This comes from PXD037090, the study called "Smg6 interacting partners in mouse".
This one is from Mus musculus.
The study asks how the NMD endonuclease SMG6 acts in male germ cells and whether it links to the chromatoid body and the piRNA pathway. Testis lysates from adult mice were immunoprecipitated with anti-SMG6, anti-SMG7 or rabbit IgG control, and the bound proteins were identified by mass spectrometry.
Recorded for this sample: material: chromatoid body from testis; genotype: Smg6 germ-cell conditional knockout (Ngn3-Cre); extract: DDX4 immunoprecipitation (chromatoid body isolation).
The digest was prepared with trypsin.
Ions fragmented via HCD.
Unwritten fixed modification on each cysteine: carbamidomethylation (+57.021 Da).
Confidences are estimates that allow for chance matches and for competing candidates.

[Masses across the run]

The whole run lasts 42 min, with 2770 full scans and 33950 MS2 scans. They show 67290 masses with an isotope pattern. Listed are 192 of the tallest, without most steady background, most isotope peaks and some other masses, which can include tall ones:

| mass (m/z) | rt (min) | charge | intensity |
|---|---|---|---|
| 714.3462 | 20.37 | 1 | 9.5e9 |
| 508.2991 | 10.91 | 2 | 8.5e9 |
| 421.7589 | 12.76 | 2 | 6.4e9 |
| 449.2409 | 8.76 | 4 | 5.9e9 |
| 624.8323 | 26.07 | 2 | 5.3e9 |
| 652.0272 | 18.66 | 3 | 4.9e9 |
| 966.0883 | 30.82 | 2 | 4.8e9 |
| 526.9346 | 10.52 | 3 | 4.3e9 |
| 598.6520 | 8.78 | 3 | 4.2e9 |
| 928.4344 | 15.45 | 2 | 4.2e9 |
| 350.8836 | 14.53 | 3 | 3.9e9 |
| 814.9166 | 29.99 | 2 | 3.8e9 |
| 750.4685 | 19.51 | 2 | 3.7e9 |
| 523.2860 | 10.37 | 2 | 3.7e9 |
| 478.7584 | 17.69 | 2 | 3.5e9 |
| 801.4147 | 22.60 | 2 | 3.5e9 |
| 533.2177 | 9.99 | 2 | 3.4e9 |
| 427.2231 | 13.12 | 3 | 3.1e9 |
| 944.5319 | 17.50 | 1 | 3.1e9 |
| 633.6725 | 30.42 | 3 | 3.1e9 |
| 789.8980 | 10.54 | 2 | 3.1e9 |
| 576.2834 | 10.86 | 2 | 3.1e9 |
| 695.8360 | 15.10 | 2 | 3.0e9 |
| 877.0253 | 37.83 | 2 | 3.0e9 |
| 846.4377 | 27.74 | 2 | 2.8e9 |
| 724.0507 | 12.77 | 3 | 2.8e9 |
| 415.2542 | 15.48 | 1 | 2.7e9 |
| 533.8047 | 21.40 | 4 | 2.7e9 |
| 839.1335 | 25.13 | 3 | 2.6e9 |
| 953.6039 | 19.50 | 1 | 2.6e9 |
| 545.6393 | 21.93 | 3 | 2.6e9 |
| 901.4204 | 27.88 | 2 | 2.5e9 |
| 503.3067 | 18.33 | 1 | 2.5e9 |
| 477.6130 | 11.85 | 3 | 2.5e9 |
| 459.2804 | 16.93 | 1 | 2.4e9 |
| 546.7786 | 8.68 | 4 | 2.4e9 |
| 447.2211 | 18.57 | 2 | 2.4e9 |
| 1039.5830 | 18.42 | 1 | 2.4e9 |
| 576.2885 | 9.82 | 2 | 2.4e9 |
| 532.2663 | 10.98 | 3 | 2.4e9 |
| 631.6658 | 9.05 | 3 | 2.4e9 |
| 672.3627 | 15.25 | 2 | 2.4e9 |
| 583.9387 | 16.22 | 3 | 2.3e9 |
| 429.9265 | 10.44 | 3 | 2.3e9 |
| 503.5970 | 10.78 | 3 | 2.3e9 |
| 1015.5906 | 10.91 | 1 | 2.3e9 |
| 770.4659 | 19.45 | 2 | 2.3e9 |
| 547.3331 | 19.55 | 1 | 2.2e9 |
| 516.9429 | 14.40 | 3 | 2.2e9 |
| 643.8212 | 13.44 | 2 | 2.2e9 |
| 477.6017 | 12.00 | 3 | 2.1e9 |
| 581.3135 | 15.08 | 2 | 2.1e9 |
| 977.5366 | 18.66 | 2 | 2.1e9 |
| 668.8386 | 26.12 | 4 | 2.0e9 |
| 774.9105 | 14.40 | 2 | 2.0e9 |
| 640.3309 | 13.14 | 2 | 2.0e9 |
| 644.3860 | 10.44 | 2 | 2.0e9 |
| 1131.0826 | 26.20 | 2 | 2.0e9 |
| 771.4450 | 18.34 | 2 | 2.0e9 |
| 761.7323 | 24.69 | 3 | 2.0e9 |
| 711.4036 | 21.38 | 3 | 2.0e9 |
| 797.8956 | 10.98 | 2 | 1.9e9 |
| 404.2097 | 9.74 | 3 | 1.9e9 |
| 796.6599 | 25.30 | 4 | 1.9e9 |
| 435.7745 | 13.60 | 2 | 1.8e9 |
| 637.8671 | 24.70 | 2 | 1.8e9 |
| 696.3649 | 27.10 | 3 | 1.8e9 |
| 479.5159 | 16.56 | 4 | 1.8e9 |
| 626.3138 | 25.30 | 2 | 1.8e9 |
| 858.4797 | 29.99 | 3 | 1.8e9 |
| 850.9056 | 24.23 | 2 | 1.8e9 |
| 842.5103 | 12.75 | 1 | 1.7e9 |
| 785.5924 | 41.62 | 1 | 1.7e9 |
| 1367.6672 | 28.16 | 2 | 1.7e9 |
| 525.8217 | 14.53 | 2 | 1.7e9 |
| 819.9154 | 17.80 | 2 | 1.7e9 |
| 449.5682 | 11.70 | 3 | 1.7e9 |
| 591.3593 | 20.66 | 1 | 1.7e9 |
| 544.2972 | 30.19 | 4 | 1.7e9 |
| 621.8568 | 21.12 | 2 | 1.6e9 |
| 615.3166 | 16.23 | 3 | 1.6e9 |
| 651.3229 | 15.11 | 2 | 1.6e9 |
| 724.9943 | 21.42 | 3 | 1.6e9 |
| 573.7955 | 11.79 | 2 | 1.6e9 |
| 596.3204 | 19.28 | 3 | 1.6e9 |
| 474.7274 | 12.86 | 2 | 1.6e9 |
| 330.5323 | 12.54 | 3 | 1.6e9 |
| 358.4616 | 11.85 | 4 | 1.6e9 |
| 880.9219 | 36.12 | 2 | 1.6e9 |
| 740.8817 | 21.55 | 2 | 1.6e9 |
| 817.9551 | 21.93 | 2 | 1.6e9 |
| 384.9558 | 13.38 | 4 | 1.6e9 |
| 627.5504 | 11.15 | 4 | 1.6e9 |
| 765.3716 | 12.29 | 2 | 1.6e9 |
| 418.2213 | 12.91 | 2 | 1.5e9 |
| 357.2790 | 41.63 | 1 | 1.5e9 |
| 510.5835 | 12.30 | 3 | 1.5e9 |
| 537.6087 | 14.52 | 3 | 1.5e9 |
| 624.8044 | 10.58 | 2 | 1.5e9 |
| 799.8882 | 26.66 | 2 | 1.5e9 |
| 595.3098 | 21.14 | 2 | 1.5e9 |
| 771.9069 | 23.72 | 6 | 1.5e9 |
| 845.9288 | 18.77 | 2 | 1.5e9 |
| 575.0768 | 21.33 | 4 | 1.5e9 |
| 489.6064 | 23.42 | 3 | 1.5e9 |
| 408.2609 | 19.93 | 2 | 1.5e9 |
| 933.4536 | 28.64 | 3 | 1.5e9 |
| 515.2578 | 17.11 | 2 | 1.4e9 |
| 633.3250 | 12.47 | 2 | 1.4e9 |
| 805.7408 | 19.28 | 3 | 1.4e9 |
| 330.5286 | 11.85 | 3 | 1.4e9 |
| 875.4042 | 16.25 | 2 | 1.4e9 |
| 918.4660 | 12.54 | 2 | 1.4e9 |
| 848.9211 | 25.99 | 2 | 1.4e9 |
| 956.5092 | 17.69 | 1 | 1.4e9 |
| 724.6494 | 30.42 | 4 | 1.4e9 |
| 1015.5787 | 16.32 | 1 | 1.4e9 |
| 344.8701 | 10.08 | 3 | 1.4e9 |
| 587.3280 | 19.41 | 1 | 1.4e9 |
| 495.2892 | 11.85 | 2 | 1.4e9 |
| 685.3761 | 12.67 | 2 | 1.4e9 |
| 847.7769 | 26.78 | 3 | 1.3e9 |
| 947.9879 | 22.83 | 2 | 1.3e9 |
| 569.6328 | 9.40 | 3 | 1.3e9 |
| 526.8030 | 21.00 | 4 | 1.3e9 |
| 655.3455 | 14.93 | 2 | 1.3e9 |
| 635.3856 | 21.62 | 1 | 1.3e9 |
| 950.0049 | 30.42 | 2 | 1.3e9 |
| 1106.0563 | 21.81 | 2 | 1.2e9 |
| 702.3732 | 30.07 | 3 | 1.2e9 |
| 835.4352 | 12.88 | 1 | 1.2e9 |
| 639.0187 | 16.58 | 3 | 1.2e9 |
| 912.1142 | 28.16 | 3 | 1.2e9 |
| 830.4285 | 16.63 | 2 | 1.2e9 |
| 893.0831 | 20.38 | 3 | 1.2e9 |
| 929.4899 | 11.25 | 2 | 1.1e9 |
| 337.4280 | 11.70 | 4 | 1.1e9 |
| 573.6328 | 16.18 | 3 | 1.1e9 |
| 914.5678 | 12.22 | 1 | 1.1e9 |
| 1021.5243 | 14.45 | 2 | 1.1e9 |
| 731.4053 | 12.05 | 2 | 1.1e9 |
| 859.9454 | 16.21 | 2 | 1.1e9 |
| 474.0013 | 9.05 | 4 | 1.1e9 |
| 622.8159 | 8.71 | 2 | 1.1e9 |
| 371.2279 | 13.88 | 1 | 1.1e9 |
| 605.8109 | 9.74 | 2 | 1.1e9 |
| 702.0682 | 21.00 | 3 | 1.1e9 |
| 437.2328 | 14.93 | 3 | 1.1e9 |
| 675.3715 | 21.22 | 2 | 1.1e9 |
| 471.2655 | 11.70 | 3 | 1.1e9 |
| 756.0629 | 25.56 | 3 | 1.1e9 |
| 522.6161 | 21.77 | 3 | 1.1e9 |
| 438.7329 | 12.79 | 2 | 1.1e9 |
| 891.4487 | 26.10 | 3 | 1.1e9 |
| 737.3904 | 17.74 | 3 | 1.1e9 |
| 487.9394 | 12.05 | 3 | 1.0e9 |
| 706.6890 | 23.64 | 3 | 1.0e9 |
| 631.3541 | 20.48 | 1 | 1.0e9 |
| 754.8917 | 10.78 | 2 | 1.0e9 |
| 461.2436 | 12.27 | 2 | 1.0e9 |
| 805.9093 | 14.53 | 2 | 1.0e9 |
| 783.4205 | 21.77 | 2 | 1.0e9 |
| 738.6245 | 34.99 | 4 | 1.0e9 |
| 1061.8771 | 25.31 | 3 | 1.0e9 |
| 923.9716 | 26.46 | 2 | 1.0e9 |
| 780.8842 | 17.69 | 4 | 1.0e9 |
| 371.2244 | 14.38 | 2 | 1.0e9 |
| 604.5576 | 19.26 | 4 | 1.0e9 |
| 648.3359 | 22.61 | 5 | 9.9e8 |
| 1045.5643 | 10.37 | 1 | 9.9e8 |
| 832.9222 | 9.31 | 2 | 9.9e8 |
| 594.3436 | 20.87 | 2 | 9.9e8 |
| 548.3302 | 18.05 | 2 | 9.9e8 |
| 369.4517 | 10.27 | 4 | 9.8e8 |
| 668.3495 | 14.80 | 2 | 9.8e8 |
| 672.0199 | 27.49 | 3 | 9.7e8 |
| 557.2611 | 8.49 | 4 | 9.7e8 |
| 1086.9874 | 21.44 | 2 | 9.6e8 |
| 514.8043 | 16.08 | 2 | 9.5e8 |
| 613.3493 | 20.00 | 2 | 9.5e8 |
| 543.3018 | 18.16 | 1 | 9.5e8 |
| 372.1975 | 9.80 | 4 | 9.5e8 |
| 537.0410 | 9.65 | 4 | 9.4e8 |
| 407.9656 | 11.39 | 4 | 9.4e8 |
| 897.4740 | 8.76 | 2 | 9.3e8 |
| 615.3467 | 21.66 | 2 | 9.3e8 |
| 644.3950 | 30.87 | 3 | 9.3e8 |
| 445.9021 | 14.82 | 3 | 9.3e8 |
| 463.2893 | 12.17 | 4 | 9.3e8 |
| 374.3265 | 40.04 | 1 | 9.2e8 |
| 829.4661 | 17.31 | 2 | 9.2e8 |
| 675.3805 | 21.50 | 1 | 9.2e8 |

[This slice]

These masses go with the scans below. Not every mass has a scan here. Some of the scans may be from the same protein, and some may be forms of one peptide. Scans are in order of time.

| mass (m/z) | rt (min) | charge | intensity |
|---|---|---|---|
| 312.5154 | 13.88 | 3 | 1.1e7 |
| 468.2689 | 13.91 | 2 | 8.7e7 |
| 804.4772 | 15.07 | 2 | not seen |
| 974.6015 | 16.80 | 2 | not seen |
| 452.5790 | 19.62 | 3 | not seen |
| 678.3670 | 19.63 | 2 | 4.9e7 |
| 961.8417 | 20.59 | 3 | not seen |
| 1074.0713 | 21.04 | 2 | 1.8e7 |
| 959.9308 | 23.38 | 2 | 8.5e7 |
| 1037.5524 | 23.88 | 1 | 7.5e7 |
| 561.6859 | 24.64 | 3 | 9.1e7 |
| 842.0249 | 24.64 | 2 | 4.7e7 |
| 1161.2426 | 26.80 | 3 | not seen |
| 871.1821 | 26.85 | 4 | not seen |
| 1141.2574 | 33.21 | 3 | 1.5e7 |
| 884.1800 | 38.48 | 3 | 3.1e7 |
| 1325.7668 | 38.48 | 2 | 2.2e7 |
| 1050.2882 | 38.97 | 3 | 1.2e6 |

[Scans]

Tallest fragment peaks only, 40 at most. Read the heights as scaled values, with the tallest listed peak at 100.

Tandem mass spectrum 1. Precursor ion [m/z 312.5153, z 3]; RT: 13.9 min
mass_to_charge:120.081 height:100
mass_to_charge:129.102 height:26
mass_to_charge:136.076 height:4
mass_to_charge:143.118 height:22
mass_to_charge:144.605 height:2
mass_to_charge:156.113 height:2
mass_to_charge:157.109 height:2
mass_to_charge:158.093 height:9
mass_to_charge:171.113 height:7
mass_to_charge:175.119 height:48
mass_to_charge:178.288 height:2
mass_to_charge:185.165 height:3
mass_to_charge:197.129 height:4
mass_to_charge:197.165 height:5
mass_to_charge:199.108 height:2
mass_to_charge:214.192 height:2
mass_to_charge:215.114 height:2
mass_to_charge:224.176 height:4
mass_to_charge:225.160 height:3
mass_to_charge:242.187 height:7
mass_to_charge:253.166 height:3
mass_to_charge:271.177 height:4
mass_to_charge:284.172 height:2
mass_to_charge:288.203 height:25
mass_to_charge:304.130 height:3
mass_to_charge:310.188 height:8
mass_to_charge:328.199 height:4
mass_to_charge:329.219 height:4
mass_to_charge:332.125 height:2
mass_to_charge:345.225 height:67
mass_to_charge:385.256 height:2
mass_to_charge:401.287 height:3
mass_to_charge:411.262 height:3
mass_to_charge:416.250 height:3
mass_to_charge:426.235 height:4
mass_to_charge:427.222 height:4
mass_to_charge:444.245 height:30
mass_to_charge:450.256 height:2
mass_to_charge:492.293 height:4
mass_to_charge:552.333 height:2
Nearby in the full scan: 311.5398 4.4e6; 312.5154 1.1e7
Peak assignments: 120.081 = imm(F); 143.118 = internal-GI-CO; 144.605 = y2++; 157.109 = y1-H2O; 158.093 = y1-NH3; 171.113 = internal-GI; 175.119 = y1; 214.192 = a2; 224.176 = b2-H2O; 225.160 = b2-NH3; 242.187 = b2; 271.177 = y2-NH3; 288.203 = y2; 328.199 = y3-NH3; 329.219 = b3; 345.225 = y3; 416.250 = a4; 426.235 = b4-H2O; 427.222 = b4-NH3; 444.245 = b4; 492.293 = y4
Sequence: KLSDFGIR (0.99)
From: SUMO-activating enzyme subunit 2 (Uba2, Q9Z1F9)

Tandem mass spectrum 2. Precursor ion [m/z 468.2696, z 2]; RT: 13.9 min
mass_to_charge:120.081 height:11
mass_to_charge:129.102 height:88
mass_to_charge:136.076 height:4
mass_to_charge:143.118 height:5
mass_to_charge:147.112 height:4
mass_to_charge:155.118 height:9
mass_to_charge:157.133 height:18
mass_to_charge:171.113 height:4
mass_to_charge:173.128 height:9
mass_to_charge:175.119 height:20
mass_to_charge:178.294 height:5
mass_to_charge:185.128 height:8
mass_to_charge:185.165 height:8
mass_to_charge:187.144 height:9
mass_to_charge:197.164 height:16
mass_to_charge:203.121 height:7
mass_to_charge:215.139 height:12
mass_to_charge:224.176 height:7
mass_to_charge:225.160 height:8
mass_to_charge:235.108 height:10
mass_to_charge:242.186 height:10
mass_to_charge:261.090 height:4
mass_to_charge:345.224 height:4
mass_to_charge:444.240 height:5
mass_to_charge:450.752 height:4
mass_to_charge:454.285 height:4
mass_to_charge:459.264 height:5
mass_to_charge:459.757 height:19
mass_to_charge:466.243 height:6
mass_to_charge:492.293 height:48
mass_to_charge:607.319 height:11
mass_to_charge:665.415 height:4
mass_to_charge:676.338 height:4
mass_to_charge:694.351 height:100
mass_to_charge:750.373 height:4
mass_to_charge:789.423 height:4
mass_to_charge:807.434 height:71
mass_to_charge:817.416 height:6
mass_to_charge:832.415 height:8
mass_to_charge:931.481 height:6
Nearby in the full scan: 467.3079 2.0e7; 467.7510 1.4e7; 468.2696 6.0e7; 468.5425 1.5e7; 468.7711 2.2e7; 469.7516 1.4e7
Same neutral mass as scan 1, in a different charge state and at about the same time. The peaks in common include scan 1's b2, b4, y1, y3 and y4.
Peak assignments: 120.081 = imm(F); 143.118 = internal-GI-CO; 171.113 = internal-GI; 175.119 = y1; 224.176 = b2-H2O; 225.160 = b2-NH3; 242.186 = b2; 345.224 = y3; 444.240 = b4; 459.264 = precursor-H2O++; 459.757 = precursor-NH3++; 492.293 = y4; 607.319 = y5; 676.338 = y6-H2O; 694.351 = y6; 789.423 = y7-H2O; 807.434 = y7
Sequence: KLSDFGIR (0.99)
From: SUMO-activating enzyme subunit 2 (Uba2, Q9Z1F9)

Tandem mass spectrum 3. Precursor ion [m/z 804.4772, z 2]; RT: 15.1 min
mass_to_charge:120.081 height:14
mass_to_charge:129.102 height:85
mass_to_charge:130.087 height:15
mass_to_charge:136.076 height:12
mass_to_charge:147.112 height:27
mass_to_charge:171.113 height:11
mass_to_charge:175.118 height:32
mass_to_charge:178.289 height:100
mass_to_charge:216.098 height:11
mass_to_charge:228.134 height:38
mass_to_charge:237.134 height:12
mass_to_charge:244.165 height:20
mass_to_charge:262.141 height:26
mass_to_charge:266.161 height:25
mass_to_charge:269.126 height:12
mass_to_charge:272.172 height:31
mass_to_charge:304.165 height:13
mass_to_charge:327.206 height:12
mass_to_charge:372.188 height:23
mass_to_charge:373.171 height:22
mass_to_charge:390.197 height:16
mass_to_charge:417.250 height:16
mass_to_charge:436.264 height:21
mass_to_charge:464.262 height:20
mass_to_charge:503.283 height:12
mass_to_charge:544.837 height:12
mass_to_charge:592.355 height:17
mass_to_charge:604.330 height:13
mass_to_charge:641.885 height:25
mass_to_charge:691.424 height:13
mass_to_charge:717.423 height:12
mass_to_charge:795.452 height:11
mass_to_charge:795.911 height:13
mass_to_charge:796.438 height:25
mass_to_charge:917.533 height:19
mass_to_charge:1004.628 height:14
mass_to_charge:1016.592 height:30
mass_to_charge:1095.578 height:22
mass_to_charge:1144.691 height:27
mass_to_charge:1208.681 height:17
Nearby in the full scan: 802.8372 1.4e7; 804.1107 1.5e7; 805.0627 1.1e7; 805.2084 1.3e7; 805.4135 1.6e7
Peak assignments: 129.102 = y1-H2O; 130.087 = y1-NH3; 147.112 = y1; 228.134 = b2; 237.134 = internal-VH; 262.141 = y2; 266.161 = internal-HK; 327.206 = b3; 372.188 = y3-H2O; 373.171 = y3-NH3; 390.197 = y3; 436.264 = a4; 464.262 = b4; 503.283 = y4; 544.837 = b10-NH3++; 592.355 = b5; 604.330 = y5; 691.424 = b6; 717.423 = y6; 917.533 = y8; 1004.628 = b9; 1016.592 = y9; 1144.691 = y10
Sequence: LNVHKVTVLTLQDK (0.99)
From: SUMO-activating enzyme subunit 2 (Uba2, Q9Z1F9)

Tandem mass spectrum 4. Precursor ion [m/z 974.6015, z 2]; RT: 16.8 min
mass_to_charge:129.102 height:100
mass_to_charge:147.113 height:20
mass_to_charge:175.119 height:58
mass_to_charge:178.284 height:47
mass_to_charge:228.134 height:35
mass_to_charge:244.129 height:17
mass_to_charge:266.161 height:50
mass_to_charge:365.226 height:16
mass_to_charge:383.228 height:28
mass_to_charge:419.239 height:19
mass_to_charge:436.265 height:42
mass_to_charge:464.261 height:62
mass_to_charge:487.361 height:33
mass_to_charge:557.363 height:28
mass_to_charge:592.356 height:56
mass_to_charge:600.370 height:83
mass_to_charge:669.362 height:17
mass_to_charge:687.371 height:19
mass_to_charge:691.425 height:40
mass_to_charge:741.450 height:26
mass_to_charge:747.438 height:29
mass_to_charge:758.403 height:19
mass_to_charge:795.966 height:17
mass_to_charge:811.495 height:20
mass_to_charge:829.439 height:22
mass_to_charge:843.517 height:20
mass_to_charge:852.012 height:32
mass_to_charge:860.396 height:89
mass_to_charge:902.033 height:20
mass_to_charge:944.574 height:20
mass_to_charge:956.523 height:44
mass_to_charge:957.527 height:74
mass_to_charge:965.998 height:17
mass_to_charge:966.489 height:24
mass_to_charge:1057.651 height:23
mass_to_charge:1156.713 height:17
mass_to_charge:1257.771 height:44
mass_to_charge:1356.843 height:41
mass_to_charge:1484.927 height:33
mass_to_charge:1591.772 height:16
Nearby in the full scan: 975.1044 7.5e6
Relative to scan 3, this peptide measures about 340.25 Da heavier. Recurring here: that scan's b2, b4, b5, b6 and y1. Moved by the same mass: scan 3's y4 to 843.517 (y7 here), y5 to 944.574 (y8 here), y6 to 1057.651 (y9 here), y8 to 1257.771 (y11 here), y9 to 1356.843 (y12 here).
Peak assignments: 129.102 = y1-H2O; 147.113 = y1; 228.134 = b2; 365.226 = internal-VHK; 436.265 = a4; 464.261 = b4; 487.361 = y4; 592.356 = b5; 691.425 = b6; 811.495 = y14++; 843.517 = y7; 852.012 = b15++; 944.574 = y8; 1057.651 = y9; 1156.713 = y10; 1257.771 = y11; 1356.843 = y12; 1484.927 = y13
Sequence: LNVHKVTVLTLQDKIVK (0.99)
From: SUMO-activating enzyme subunit 2 (Uba2, Q9Z1F9)

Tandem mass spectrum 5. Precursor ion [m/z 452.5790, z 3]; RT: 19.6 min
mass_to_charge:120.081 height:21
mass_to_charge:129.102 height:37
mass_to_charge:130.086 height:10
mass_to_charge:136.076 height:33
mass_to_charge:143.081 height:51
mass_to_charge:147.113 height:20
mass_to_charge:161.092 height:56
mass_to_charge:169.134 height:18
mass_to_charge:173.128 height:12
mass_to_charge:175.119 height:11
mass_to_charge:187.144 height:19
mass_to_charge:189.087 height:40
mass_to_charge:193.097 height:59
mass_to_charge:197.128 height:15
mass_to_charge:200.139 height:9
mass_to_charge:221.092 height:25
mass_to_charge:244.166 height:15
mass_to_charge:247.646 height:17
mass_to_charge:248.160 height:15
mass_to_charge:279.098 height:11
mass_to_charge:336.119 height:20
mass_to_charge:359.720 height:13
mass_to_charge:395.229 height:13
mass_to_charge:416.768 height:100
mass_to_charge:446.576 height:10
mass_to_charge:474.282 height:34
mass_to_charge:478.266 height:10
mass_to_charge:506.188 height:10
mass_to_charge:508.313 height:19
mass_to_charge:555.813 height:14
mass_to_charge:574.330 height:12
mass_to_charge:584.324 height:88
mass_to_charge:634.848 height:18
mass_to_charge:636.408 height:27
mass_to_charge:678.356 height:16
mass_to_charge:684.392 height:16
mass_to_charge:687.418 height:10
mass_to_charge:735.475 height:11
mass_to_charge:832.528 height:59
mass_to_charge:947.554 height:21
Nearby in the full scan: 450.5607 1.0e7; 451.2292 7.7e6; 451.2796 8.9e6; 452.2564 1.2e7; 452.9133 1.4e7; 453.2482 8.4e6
Peak assignments: 120.081 = imm(F); 129.102 = y1-H2O; 130.086 = y1-NH3; 136.076 = imm(Y); 147.113 = y1; 161.092 = a2; 169.134 = internal-PV-CO; 189.087 = b2; 193.097 = internal-GY-CO; 197.128 = internal-PV; 221.092 = internal-GY; 248.160 = y2; 279.098 = internal-YD; 336.119 = internal-GYD; 395.229 = y3; 416.768 = y7++; 446.576 = precursor-H2O+++; 474.282 = y8++; 506.188 = b5-H2O; 508.313 = y4; 555.813 = y9++; 584.324 = y10++; 634.848 = y11++; 636.408 = y5; 735.475 = y6; 832.528 = y7; 947.554 = y8
Sequence: STGYDPVKLFTK (0.99)
From: SUMO-activating enzyme subunit 2 (Uba2, Q9Z1F9)

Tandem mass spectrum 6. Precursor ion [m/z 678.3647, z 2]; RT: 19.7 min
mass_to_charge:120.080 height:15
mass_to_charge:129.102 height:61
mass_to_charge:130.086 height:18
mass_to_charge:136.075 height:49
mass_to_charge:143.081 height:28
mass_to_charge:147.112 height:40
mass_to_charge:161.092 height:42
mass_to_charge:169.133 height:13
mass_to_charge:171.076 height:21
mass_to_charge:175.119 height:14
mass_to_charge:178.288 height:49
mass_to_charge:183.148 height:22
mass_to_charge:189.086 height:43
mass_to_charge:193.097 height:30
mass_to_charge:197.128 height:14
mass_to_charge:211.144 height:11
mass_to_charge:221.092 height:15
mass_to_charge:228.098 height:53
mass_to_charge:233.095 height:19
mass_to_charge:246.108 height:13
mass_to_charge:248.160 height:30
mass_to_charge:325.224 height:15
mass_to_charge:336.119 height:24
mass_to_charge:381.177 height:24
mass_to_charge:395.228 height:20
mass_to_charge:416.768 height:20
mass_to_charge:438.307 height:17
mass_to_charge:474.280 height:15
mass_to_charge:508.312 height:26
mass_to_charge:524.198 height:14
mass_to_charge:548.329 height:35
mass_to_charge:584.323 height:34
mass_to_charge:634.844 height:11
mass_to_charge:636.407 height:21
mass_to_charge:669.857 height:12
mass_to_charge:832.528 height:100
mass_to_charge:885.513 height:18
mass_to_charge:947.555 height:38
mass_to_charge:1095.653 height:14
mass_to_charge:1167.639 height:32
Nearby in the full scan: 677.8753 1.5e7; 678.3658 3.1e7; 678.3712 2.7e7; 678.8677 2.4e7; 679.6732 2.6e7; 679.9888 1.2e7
Same neutral mass as scan 5, at another charge and at about the same time. Shared peaks include scan 5's y4, y5, y7, y7++, y8, y8++, y10++ and y11++.
Peak assignments: 120.080 = imm(F); 129.102 = y1-H2O; 130.086 = y1-NH3; 136.075 = imm(Y); 147.112 = y1; 161.092 = a2; 169.133 = internal-PV-CO; 171.076 = b2-H2O; 189.086 = b2; 193.097 = internal-GY-CO; 197.128 = internal-PV; 221.092 = internal-GY; 228.098 = b3-H2O; 246.108 = b3; 248.160 = y2; 325.224 = internal-PVK; 336.119 = internal-GYD; 395.228 = y3; 416.768 = y7++; 438.307 = internal-PVKL; 474.280 = y8++; 508.312 = y4; 524.198 = b5; 584.323 = y10++; 634.844 = y11++; 636.407 = y5; 832.528 = y7; 947.555 = y8; 1167.639 = y10
Sequence: STGYDPVKLFTK (0.99)
From: SUMO-activating enzyme subunit 2 (Uba2, Q9Z1F9)

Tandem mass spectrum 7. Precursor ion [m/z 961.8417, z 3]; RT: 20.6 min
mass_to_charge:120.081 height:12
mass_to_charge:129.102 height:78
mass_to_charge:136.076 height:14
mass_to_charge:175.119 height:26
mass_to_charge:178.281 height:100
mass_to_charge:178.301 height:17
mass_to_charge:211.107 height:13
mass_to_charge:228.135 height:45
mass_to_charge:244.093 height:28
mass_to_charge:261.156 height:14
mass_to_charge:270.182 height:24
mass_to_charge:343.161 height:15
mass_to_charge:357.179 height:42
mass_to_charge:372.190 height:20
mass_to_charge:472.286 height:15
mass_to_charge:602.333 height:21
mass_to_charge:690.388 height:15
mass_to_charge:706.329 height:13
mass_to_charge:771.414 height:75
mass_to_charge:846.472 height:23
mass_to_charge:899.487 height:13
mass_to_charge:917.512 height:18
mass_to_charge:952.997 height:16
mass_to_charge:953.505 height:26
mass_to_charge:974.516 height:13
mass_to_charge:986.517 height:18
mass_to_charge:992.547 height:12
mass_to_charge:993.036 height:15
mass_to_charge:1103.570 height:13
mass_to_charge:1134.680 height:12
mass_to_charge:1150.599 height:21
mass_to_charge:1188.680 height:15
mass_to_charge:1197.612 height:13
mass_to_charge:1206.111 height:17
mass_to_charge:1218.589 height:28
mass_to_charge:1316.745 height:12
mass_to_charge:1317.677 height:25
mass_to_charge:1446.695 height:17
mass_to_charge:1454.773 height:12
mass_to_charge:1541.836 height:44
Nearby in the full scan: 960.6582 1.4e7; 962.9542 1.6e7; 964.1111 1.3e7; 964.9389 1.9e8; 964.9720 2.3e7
Peak assignments: 120.081 = imm(F); 175.119 = y1; 211.107 = b2-NH3; 228.135 = b2; 343.161 = internal-NEV; 357.179 = b3; 472.286 = y4; 602.333 = y5-NH3; 690.388 = y6; 846.472 = y8; 899.487 = y16++; 992.547 = y18++; 1188.680 = y11; 1197.612 = b22-NH3++; 1206.111 = b22++; 1316.745 = y12
Sequence: INEVQTDVSVDTKHQTLQGVAFPISR isolated at M+1 (0.90)
From: Twinfilin-1 (Twf1, Q91YR1)

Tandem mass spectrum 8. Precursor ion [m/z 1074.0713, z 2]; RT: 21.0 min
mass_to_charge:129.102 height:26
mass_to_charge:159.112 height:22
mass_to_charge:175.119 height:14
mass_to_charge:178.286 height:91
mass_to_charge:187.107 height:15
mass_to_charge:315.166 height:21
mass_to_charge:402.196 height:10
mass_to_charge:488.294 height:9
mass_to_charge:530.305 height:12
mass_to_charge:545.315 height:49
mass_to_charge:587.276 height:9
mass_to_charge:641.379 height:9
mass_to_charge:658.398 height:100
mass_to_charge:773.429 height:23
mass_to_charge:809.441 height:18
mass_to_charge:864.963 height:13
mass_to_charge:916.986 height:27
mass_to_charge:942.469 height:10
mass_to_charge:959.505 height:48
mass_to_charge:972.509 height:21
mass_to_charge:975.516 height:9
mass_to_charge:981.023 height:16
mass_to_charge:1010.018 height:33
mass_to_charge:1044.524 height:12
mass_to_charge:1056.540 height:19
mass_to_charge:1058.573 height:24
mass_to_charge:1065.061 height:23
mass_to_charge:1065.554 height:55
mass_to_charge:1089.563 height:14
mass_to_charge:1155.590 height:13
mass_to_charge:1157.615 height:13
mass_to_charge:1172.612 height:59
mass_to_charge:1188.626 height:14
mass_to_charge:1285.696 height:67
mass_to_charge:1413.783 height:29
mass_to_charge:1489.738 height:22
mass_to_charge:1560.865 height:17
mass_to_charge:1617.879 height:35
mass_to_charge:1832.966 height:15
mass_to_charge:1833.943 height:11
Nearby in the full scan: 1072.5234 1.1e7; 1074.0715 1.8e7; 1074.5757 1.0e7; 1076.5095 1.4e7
Peak assignments: 129.102 = y1-H2O; 159.112 = a2; 187.107 = b2; 315.166 = b3; 402.196 = b4; 488.294 = y4; 545.315 = y5; 587.276 = b6; 641.379 = y6-NH3; 658.398 = y6; 773.429 = y7; 809.441 = y14++; 864.963 = y15-NH3++; 916.986 = y16++; 942.469 = y8-NH3; 959.505 = y8; 972.509 = y17-NH3++; 975.516 = b9; 981.023 = y17++; 1058.573 = y9; 1065.061 = precursor-H2O++; 1065.554 = precursor-NH3++; 1089.563 = b10; 1155.590 = y10-NH3; 1172.612 = y10; 1188.626 = b11; 1285.696 = y11; 1413.783 = y12; 1489.738 = b13; 1560.865 = y13; 1617.879 = y14; 1832.966 = y16
Sequence: SVQSQGFKLNVWDIGGQRK (0.99)
From: ADP-ribosylation factor-like protein 3 (Arl3, Q9WUL7)

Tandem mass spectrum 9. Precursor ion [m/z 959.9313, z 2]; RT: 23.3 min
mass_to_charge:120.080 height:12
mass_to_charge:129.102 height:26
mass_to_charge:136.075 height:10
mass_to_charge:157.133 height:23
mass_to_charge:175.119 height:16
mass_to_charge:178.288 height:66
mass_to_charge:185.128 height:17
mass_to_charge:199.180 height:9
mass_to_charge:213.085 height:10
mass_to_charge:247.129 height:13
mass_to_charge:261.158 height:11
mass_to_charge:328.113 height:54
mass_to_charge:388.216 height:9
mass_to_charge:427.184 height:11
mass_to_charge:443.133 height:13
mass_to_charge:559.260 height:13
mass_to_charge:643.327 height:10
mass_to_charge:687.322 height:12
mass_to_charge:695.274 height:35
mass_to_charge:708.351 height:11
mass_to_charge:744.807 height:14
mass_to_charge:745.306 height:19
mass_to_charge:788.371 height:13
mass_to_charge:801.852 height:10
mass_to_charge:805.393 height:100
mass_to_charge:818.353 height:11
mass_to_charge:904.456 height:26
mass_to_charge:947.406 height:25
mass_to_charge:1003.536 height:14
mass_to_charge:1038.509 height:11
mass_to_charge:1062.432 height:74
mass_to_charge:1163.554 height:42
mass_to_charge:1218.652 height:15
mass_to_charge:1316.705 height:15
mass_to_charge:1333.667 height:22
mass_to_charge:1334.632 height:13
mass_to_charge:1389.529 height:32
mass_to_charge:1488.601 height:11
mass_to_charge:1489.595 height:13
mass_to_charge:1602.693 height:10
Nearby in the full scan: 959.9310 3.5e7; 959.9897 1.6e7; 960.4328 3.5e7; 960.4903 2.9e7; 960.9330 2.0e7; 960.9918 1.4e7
Peak assignments: 247.129 = y2; 328.113 = internal-DPD; 427.184 = internal-PDDV; 559.260 = b4; 687.322 = b5; 695.274 = b11++; 744.807 = b12++; 745.306 = b12++ iso1; 818.353 = b6; 947.406 = b7; 1062.432 = b8; 1389.529 = b11; 1488.601 = b12; 1489.595 = b12 iso1; 1602.693 = y14
Sequence: CRLEQMEDPDDVIALD (0.99)
From: SUMO-activating enzyme subunit 2 (Uba2, Q9Z1F9)
Looks chimeric with: LLEETGICVVPGSGFGQR (2+, m/z 959.99): 175.119 = y1; 643.327 = b6; 805.393 = y8; 904.456 = y9; 1163.554 = y11; 1333.667 = y13

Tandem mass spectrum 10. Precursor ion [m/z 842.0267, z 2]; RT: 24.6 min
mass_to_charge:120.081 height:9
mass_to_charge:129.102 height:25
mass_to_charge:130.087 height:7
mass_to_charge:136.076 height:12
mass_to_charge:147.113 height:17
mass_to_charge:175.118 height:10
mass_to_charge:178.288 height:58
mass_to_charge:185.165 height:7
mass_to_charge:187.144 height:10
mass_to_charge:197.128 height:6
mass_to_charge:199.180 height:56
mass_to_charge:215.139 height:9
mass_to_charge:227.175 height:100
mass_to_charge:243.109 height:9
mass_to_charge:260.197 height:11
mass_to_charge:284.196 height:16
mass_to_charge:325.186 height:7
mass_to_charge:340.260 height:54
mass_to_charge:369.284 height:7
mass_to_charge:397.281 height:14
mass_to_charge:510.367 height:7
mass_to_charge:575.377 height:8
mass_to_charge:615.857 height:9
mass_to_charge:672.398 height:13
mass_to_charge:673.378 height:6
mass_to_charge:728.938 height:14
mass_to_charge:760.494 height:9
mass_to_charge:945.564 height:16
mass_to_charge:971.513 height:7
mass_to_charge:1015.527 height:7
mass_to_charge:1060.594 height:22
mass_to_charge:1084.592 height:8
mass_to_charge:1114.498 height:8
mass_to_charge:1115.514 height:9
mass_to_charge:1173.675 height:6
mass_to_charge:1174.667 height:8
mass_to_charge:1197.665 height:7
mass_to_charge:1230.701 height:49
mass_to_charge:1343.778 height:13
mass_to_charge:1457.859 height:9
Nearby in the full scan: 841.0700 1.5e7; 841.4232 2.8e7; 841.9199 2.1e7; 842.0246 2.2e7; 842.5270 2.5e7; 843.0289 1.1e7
Peak assignments: 129.102 = y1-H2O; 130.087 = y1-NH3; 147.113 = y1; 187.144 = internal-TL-CO; 197.128 = internal-TL-H2O; 199.180 = a2; 215.139 = internal-TL; 227.175 = b2; 243.109 = internal-NAG; 260.197 = y2; 284.196 = internal-LLG; 340.260 = b3; 397.281 = internal-LLLG; 510.367 = b5; 575.377 = y5; 615.857 = y12++; 672.398 = y13++; 728.938 = y14++; 760.494 = y7; 945.564 = y9; 1060.594 = y10; 1173.675 = y11; 1230.701 = y12; 1343.778 = y13
Sequence: ILLLGLDNAGKTTLLK (0.99)
From: ADP-ribosylation factor-like protein 3 (Arl3, Q9WUL7)

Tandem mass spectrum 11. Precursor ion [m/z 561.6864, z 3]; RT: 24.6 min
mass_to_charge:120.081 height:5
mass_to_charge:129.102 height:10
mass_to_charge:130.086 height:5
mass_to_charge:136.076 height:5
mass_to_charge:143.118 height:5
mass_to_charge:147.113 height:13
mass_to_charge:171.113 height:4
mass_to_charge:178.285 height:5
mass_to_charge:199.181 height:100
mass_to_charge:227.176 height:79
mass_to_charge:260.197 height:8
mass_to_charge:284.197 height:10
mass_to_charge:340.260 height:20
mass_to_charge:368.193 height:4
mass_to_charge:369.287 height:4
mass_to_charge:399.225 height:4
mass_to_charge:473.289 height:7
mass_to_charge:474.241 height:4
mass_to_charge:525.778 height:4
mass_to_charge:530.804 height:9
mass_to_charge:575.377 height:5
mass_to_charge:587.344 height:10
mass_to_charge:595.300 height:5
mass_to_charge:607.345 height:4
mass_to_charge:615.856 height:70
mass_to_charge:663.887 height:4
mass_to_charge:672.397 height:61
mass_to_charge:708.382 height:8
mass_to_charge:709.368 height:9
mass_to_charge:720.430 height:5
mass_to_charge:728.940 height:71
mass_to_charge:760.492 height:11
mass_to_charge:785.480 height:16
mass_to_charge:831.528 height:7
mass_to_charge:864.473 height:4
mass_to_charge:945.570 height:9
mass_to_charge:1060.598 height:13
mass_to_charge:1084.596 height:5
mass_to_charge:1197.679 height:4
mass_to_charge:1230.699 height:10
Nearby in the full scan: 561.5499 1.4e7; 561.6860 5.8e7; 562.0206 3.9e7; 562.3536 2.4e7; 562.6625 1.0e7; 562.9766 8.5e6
The same neutral mass as scan 10, at another charge and at about the same time. Shared peaks include scan 10's y5, y7, y9, y10, y12, y12++, y13++ and y14++.
Peak assignments: 129.102 = y1-H2O; 130.086 = y1-NH3; 143.118 = internal-LG-CO; 147.113 = y1; 171.113 = internal-LG; 199.181 = a2; 227.176 = b2; 260.197 = y2; 284.197 = internal-LLG; 340.260 = b3; 399.225 = internal-LGLD; 473.289 = y9++; 530.804 = y10++; 575.377 = y5; 587.344 = y11++; 607.345 = y12-NH3++; 615.856 = y12++; 663.887 = y13-NH3++; 672.397 = y13++; 720.430 = y14-NH3++; 728.940 = y14++; 760.492 = y7; 785.480 = y15++; 831.528 = y8; 945.570 = y9; 1060.598 = y10; 1230.699 = y12
Sequence: ILLLGLDNAGKTTLLK (0.99)
From: ADP-ribosylation factor-like protein 3 (Arl3, Q9WUL7)

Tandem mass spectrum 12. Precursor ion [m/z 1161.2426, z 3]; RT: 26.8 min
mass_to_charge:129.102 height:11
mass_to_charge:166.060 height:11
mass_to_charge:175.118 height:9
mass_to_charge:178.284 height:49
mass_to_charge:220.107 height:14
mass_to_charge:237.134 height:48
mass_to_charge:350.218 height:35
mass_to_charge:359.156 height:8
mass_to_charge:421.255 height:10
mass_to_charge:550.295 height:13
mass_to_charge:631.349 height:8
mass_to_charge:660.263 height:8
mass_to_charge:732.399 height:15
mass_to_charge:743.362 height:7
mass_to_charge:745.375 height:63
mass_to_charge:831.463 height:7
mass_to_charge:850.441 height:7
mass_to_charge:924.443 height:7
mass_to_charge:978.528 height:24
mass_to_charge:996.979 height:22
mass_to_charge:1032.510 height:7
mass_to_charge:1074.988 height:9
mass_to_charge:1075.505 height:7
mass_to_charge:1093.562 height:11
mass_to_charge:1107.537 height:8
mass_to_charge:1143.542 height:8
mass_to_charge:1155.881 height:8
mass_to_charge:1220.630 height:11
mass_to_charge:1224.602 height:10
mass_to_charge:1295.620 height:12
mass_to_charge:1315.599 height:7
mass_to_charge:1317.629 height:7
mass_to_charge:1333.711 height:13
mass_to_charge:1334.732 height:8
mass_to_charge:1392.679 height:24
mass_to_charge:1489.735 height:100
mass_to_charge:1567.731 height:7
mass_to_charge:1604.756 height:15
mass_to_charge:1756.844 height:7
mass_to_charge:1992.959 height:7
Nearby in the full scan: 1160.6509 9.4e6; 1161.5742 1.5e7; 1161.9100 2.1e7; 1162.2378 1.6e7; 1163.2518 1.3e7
Peak assignments: 175.118 = y1; 237.134 = b2; 350.218 = b3; 359.156 = internal-DKD; 421.255 = b4; 550.295 = b5; 631.349 = y6; 732.399 = y7; 745.375 = y14++; 831.463 = y8; 850.441 = b8; 924.443 = y17++; 978.528 = y9; 996.979 = b18++; 1074.988 = y19++; 1093.562 = y10; 1107.537 = b11; 1220.630 = b12; 1224.602 = y11; 1295.620 = y12; 1317.629 = b24-NH3++; 1333.711 = b13; 1392.679 = y13; 1489.735 = y14; 1604.756 = y15; 1992.959 = b18
Sequence: VHLAEKGDGAELIWDKDDPPAMDFVTSAANLR (0.99)
From: SUMO-activating enzyme subunit 2 (Uba2, Q9Z1F9)

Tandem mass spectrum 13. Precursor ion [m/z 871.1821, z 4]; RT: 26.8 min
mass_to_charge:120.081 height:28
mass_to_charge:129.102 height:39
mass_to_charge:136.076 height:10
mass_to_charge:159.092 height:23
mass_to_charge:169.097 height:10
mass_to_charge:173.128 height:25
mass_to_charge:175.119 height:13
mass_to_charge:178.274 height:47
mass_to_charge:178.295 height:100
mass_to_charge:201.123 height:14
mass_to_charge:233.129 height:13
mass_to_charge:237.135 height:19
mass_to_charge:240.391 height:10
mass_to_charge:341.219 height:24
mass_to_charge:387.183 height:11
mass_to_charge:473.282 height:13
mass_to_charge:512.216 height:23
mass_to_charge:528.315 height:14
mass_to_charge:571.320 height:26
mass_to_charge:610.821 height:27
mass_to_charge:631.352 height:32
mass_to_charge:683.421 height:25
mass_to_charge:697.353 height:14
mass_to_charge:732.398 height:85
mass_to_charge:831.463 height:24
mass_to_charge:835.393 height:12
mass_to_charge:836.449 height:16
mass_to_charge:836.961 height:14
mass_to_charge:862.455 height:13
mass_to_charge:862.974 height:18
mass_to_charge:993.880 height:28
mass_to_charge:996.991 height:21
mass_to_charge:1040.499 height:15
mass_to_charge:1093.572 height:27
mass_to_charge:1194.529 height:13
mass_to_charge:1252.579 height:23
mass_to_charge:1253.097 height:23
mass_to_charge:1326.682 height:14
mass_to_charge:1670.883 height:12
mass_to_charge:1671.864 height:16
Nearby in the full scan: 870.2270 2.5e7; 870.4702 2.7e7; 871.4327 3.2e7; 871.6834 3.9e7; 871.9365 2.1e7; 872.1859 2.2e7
The same neutral mass as scan 12, in a different charge state and at about the same time. Recurring here: scan 12's b2, b18++, y1, y6, y7, y8 and y10.
Peak assignments: 120.081 = imm(F); 159.092 = imm(W); 175.119 = y1; 237.135 = b2; 473.282 = y4; 512.216 = internal-PPAMD; 610.821 = b12++; 631.352 = y6; 697.353 = b19+++; 732.398 = y7; 831.463 = y8; 835.393 = b23+++; 996.991 = b18++; 1093.572 = y10; 1252.579 = b23++
Sequence: VHLAEKGDGAELIWDKDDPPAMDFVTSAANLR (0.90)
From: SUMO-activating enzyme subunit 2 (Uba2, Q9Z1F9)

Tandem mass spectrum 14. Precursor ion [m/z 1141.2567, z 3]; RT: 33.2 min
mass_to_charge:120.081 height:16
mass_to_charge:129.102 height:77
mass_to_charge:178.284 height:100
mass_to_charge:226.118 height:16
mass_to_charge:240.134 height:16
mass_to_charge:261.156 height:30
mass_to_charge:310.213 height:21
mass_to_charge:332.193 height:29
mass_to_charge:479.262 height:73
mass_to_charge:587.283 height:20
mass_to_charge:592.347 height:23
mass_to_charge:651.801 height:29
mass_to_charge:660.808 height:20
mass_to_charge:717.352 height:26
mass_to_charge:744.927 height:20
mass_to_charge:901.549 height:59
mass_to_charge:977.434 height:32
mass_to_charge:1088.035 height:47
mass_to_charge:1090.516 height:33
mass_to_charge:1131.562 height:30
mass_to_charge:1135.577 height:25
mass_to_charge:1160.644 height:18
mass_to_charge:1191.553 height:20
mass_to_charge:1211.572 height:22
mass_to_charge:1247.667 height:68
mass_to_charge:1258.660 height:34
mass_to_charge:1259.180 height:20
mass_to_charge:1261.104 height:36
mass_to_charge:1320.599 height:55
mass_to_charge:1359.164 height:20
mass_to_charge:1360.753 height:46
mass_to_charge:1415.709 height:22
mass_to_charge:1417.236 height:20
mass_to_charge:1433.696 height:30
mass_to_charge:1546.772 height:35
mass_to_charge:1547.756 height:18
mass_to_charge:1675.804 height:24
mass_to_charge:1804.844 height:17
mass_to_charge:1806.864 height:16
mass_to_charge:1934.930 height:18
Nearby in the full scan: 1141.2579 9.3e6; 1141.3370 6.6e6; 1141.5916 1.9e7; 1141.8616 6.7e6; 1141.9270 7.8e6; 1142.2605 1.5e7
Peak assignments: 120.081 = imm(F); 129.102 = y1-H2O; 240.134 = y4++; 261.156 = y2; 310.213 = internal-PVL; 332.193 = y3; 479.262 = y4; 587.283 = b10-H2O++; 592.347 = y5; 651.801 = b11-H2O++; 660.808 = b11++; 717.352 = b12++; 744.927 = y13++; 901.549 = y8; 977.434 = b8; 1088.035 = b18++; 1090.516 = b9; 1131.562 = b19++; 1135.577 = precursor-NH3+++; 1160.644 = y10; 1191.553 = b10; 1211.572 = b20++; 1247.667 = y11; 1261.104 = b21++; 1320.599 = b11; 1359.164 = b23++; 1360.753 = y12; 1415.709 = b24++; 1433.696 = b12; 1546.772 = b13; 1675.804 = b14; 1804.844 = b15
Sequence: RFEETGQELTELLEEEKLSCVPVLIFANK (0.99)
From: ADP-ribosylation factor-like protein 3 (Arl3, Q9WUL7)

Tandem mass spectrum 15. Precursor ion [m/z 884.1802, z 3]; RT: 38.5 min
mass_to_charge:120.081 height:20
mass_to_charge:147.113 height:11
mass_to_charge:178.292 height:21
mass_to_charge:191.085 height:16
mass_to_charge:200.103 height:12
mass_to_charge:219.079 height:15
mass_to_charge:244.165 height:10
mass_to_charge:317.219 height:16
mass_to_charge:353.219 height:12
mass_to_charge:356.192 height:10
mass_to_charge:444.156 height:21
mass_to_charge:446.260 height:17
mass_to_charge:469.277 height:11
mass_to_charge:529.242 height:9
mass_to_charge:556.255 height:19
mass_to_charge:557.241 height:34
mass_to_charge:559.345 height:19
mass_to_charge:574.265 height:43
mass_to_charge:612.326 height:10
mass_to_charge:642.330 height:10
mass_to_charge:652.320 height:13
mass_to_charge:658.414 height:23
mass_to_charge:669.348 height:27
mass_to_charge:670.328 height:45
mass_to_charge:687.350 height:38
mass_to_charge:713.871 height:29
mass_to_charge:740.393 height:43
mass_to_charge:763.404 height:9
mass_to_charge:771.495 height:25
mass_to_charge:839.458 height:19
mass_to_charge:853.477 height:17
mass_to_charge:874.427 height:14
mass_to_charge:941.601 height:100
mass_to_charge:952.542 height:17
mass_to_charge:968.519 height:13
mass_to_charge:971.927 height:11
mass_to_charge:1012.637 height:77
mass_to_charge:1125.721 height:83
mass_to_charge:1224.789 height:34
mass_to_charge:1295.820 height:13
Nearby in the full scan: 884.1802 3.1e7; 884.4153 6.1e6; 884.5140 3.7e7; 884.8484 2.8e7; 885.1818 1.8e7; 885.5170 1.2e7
Peak assignments: 147.113 = y1; 191.085 = a2; 219.079 = b2; 317.219 = y3; 353.219 = internal-PAIA; 356.192 = internal-AGNI; 444.156 = b5-NH3; 446.260 = y4; 556.255 = b6-H2O; 557.241 = b6-NH3; 559.345 = y5; 574.265 = b6; 658.414 = y6; 670.328 = b7-NH3; 687.350 = b7; 771.495 = y7; 941.601 = y9; 968.519 = b10; 1012.637 = y10; 1125.721 = y11; 1224.789 = y12; 1295.820 = y13
Sequence: SMAGNIIPAIATTNAVIAGLIVLEGLK (0.99)
From: SUMO-activating enzyme subunit 2 (Uba2, Q9Z1F9)

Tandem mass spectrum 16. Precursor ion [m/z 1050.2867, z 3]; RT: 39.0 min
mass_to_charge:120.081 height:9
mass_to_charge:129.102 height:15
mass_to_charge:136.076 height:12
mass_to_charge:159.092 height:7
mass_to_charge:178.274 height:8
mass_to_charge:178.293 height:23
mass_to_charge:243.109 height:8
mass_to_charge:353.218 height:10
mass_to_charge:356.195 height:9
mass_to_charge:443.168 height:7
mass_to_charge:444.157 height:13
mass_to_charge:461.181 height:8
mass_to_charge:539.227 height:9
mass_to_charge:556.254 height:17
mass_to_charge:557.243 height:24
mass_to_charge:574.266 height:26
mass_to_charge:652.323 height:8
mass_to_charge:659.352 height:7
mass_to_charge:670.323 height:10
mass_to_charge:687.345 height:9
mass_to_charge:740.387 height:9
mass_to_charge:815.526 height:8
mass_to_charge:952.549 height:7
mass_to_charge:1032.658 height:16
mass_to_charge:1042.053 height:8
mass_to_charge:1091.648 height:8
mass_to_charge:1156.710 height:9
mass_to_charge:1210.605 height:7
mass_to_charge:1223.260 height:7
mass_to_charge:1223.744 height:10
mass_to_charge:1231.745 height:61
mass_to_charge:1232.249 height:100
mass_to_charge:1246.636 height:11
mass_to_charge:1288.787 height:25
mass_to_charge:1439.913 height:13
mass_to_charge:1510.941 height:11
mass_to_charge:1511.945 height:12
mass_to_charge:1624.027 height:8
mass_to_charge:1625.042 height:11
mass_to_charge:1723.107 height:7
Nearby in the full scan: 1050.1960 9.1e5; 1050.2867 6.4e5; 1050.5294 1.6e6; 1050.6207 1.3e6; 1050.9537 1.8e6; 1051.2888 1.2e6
Relative to scan 15, this peptide measures about 498.32 Da heavier. Recurring here: that scan's b6 and b7. Moved by the same mass: scan 15's y3 to 815.526 (y8 here), y6 to 1156.710 (y11 here), y9 to 1439.913 (y14 here), y10 to 1510.941 (y15 here), y11 to 1624.027 (y16 here).
Peak assignments: 129.102 = y1-H2O; 243.109 = internal-AGN; 353.218 = internal-PAIA; 443.168 = b5-H2O; 444.157 = b5-NH3; 461.181 = b5; 556.254 = b6-H2O; 557.243 = b6-NH3; 574.266 = b6; 659.352 = a7; 670.323 = b7-NH3; 687.345 = b7; 815.526 = y8; 1156.710 = y11; 1223.260 = y25-NH3++; 1231.745 = y25++; 1232.249 = y25++ iso1; 1439.913 = y14; 1510.941 = y15; 1511.945 = y15 iso1; 1624.027 = y16; 1625.042 = y16 iso1; 1723.107 = y17
Sequence: SMAGNIIPAIATTNAVIAGLIVLEGLKILSGK (0.90)
From: SUMO-activating enzyme subunit 2 (Uba2, Q9Z1F9)

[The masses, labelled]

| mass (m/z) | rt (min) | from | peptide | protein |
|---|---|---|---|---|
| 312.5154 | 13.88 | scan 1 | KLSDFGIR | Uba2 |
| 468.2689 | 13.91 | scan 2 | KLSDFGIR | Uba2 |
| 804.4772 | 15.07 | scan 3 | LNVHKVTVLTLQDK | Uba2 |
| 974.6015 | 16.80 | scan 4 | LNVHKVTVLTLQDKIVK | Uba2 |
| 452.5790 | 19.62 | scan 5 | STGYDPVKLFTK | Uba2 |
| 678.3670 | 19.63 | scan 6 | STGYDPVKLFTK | Uba2 |
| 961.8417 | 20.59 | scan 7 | INEVQTDVSVDTKHQTLQGVAFPISR isolated at M+1 | Twf1 |
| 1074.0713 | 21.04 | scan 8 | SVQSQGFKLNVWDIGGQRK | Arl3 |
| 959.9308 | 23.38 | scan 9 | CRLEQMEDPDDVIALD | Uba2 |
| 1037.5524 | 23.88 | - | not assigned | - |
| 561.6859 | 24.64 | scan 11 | ILLLGLDNAGKTTLLK | Arl3 |
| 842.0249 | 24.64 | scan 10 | ILLLGLDNAGKTTLLK | Arl3 |
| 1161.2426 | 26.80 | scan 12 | VHLAEKGDGAELIWDKDDPPAMDFVTSAANLR | Uba2 |
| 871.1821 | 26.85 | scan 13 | VHLAEKGDGAELIWDKDDPPAMDFVTSAANLR | Uba2 |
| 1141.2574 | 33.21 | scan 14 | RFEETGQELTELLEEEKLSCVPVLIFANK | Arl3 |
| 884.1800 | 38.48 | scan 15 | SMAGNIIPAIATTNAVIAGLIVLEGLK | Uba2 |
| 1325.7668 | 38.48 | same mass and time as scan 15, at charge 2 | SMAGNIIPAIATTNAVIAGLIVLEGLK | Uba2 |
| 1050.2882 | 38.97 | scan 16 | SMAGNIIPAIATTNAVIAGLIVLEGLKILSGK | Uba2 |

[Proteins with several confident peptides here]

- Scans 1, 2, 3, 4, 5, 6, 9, 12, 13, 15 and 16: 8 peptides of SUMO-activating enzyme subunit 2 (Uba2, Q9Z1F9). These scans cover residues 246-257, 329-360, 376-407, 452-468, 503-510 and 623-638 of its 638 residues.
- Scans 8, 10, 11 and 14: 3 peptides of ADP-ribosylation factor-like protein 3 (Arl3, Q9WUL7). These scans cover residues 20-35, 55-73 and 99-127 of its 182 residues.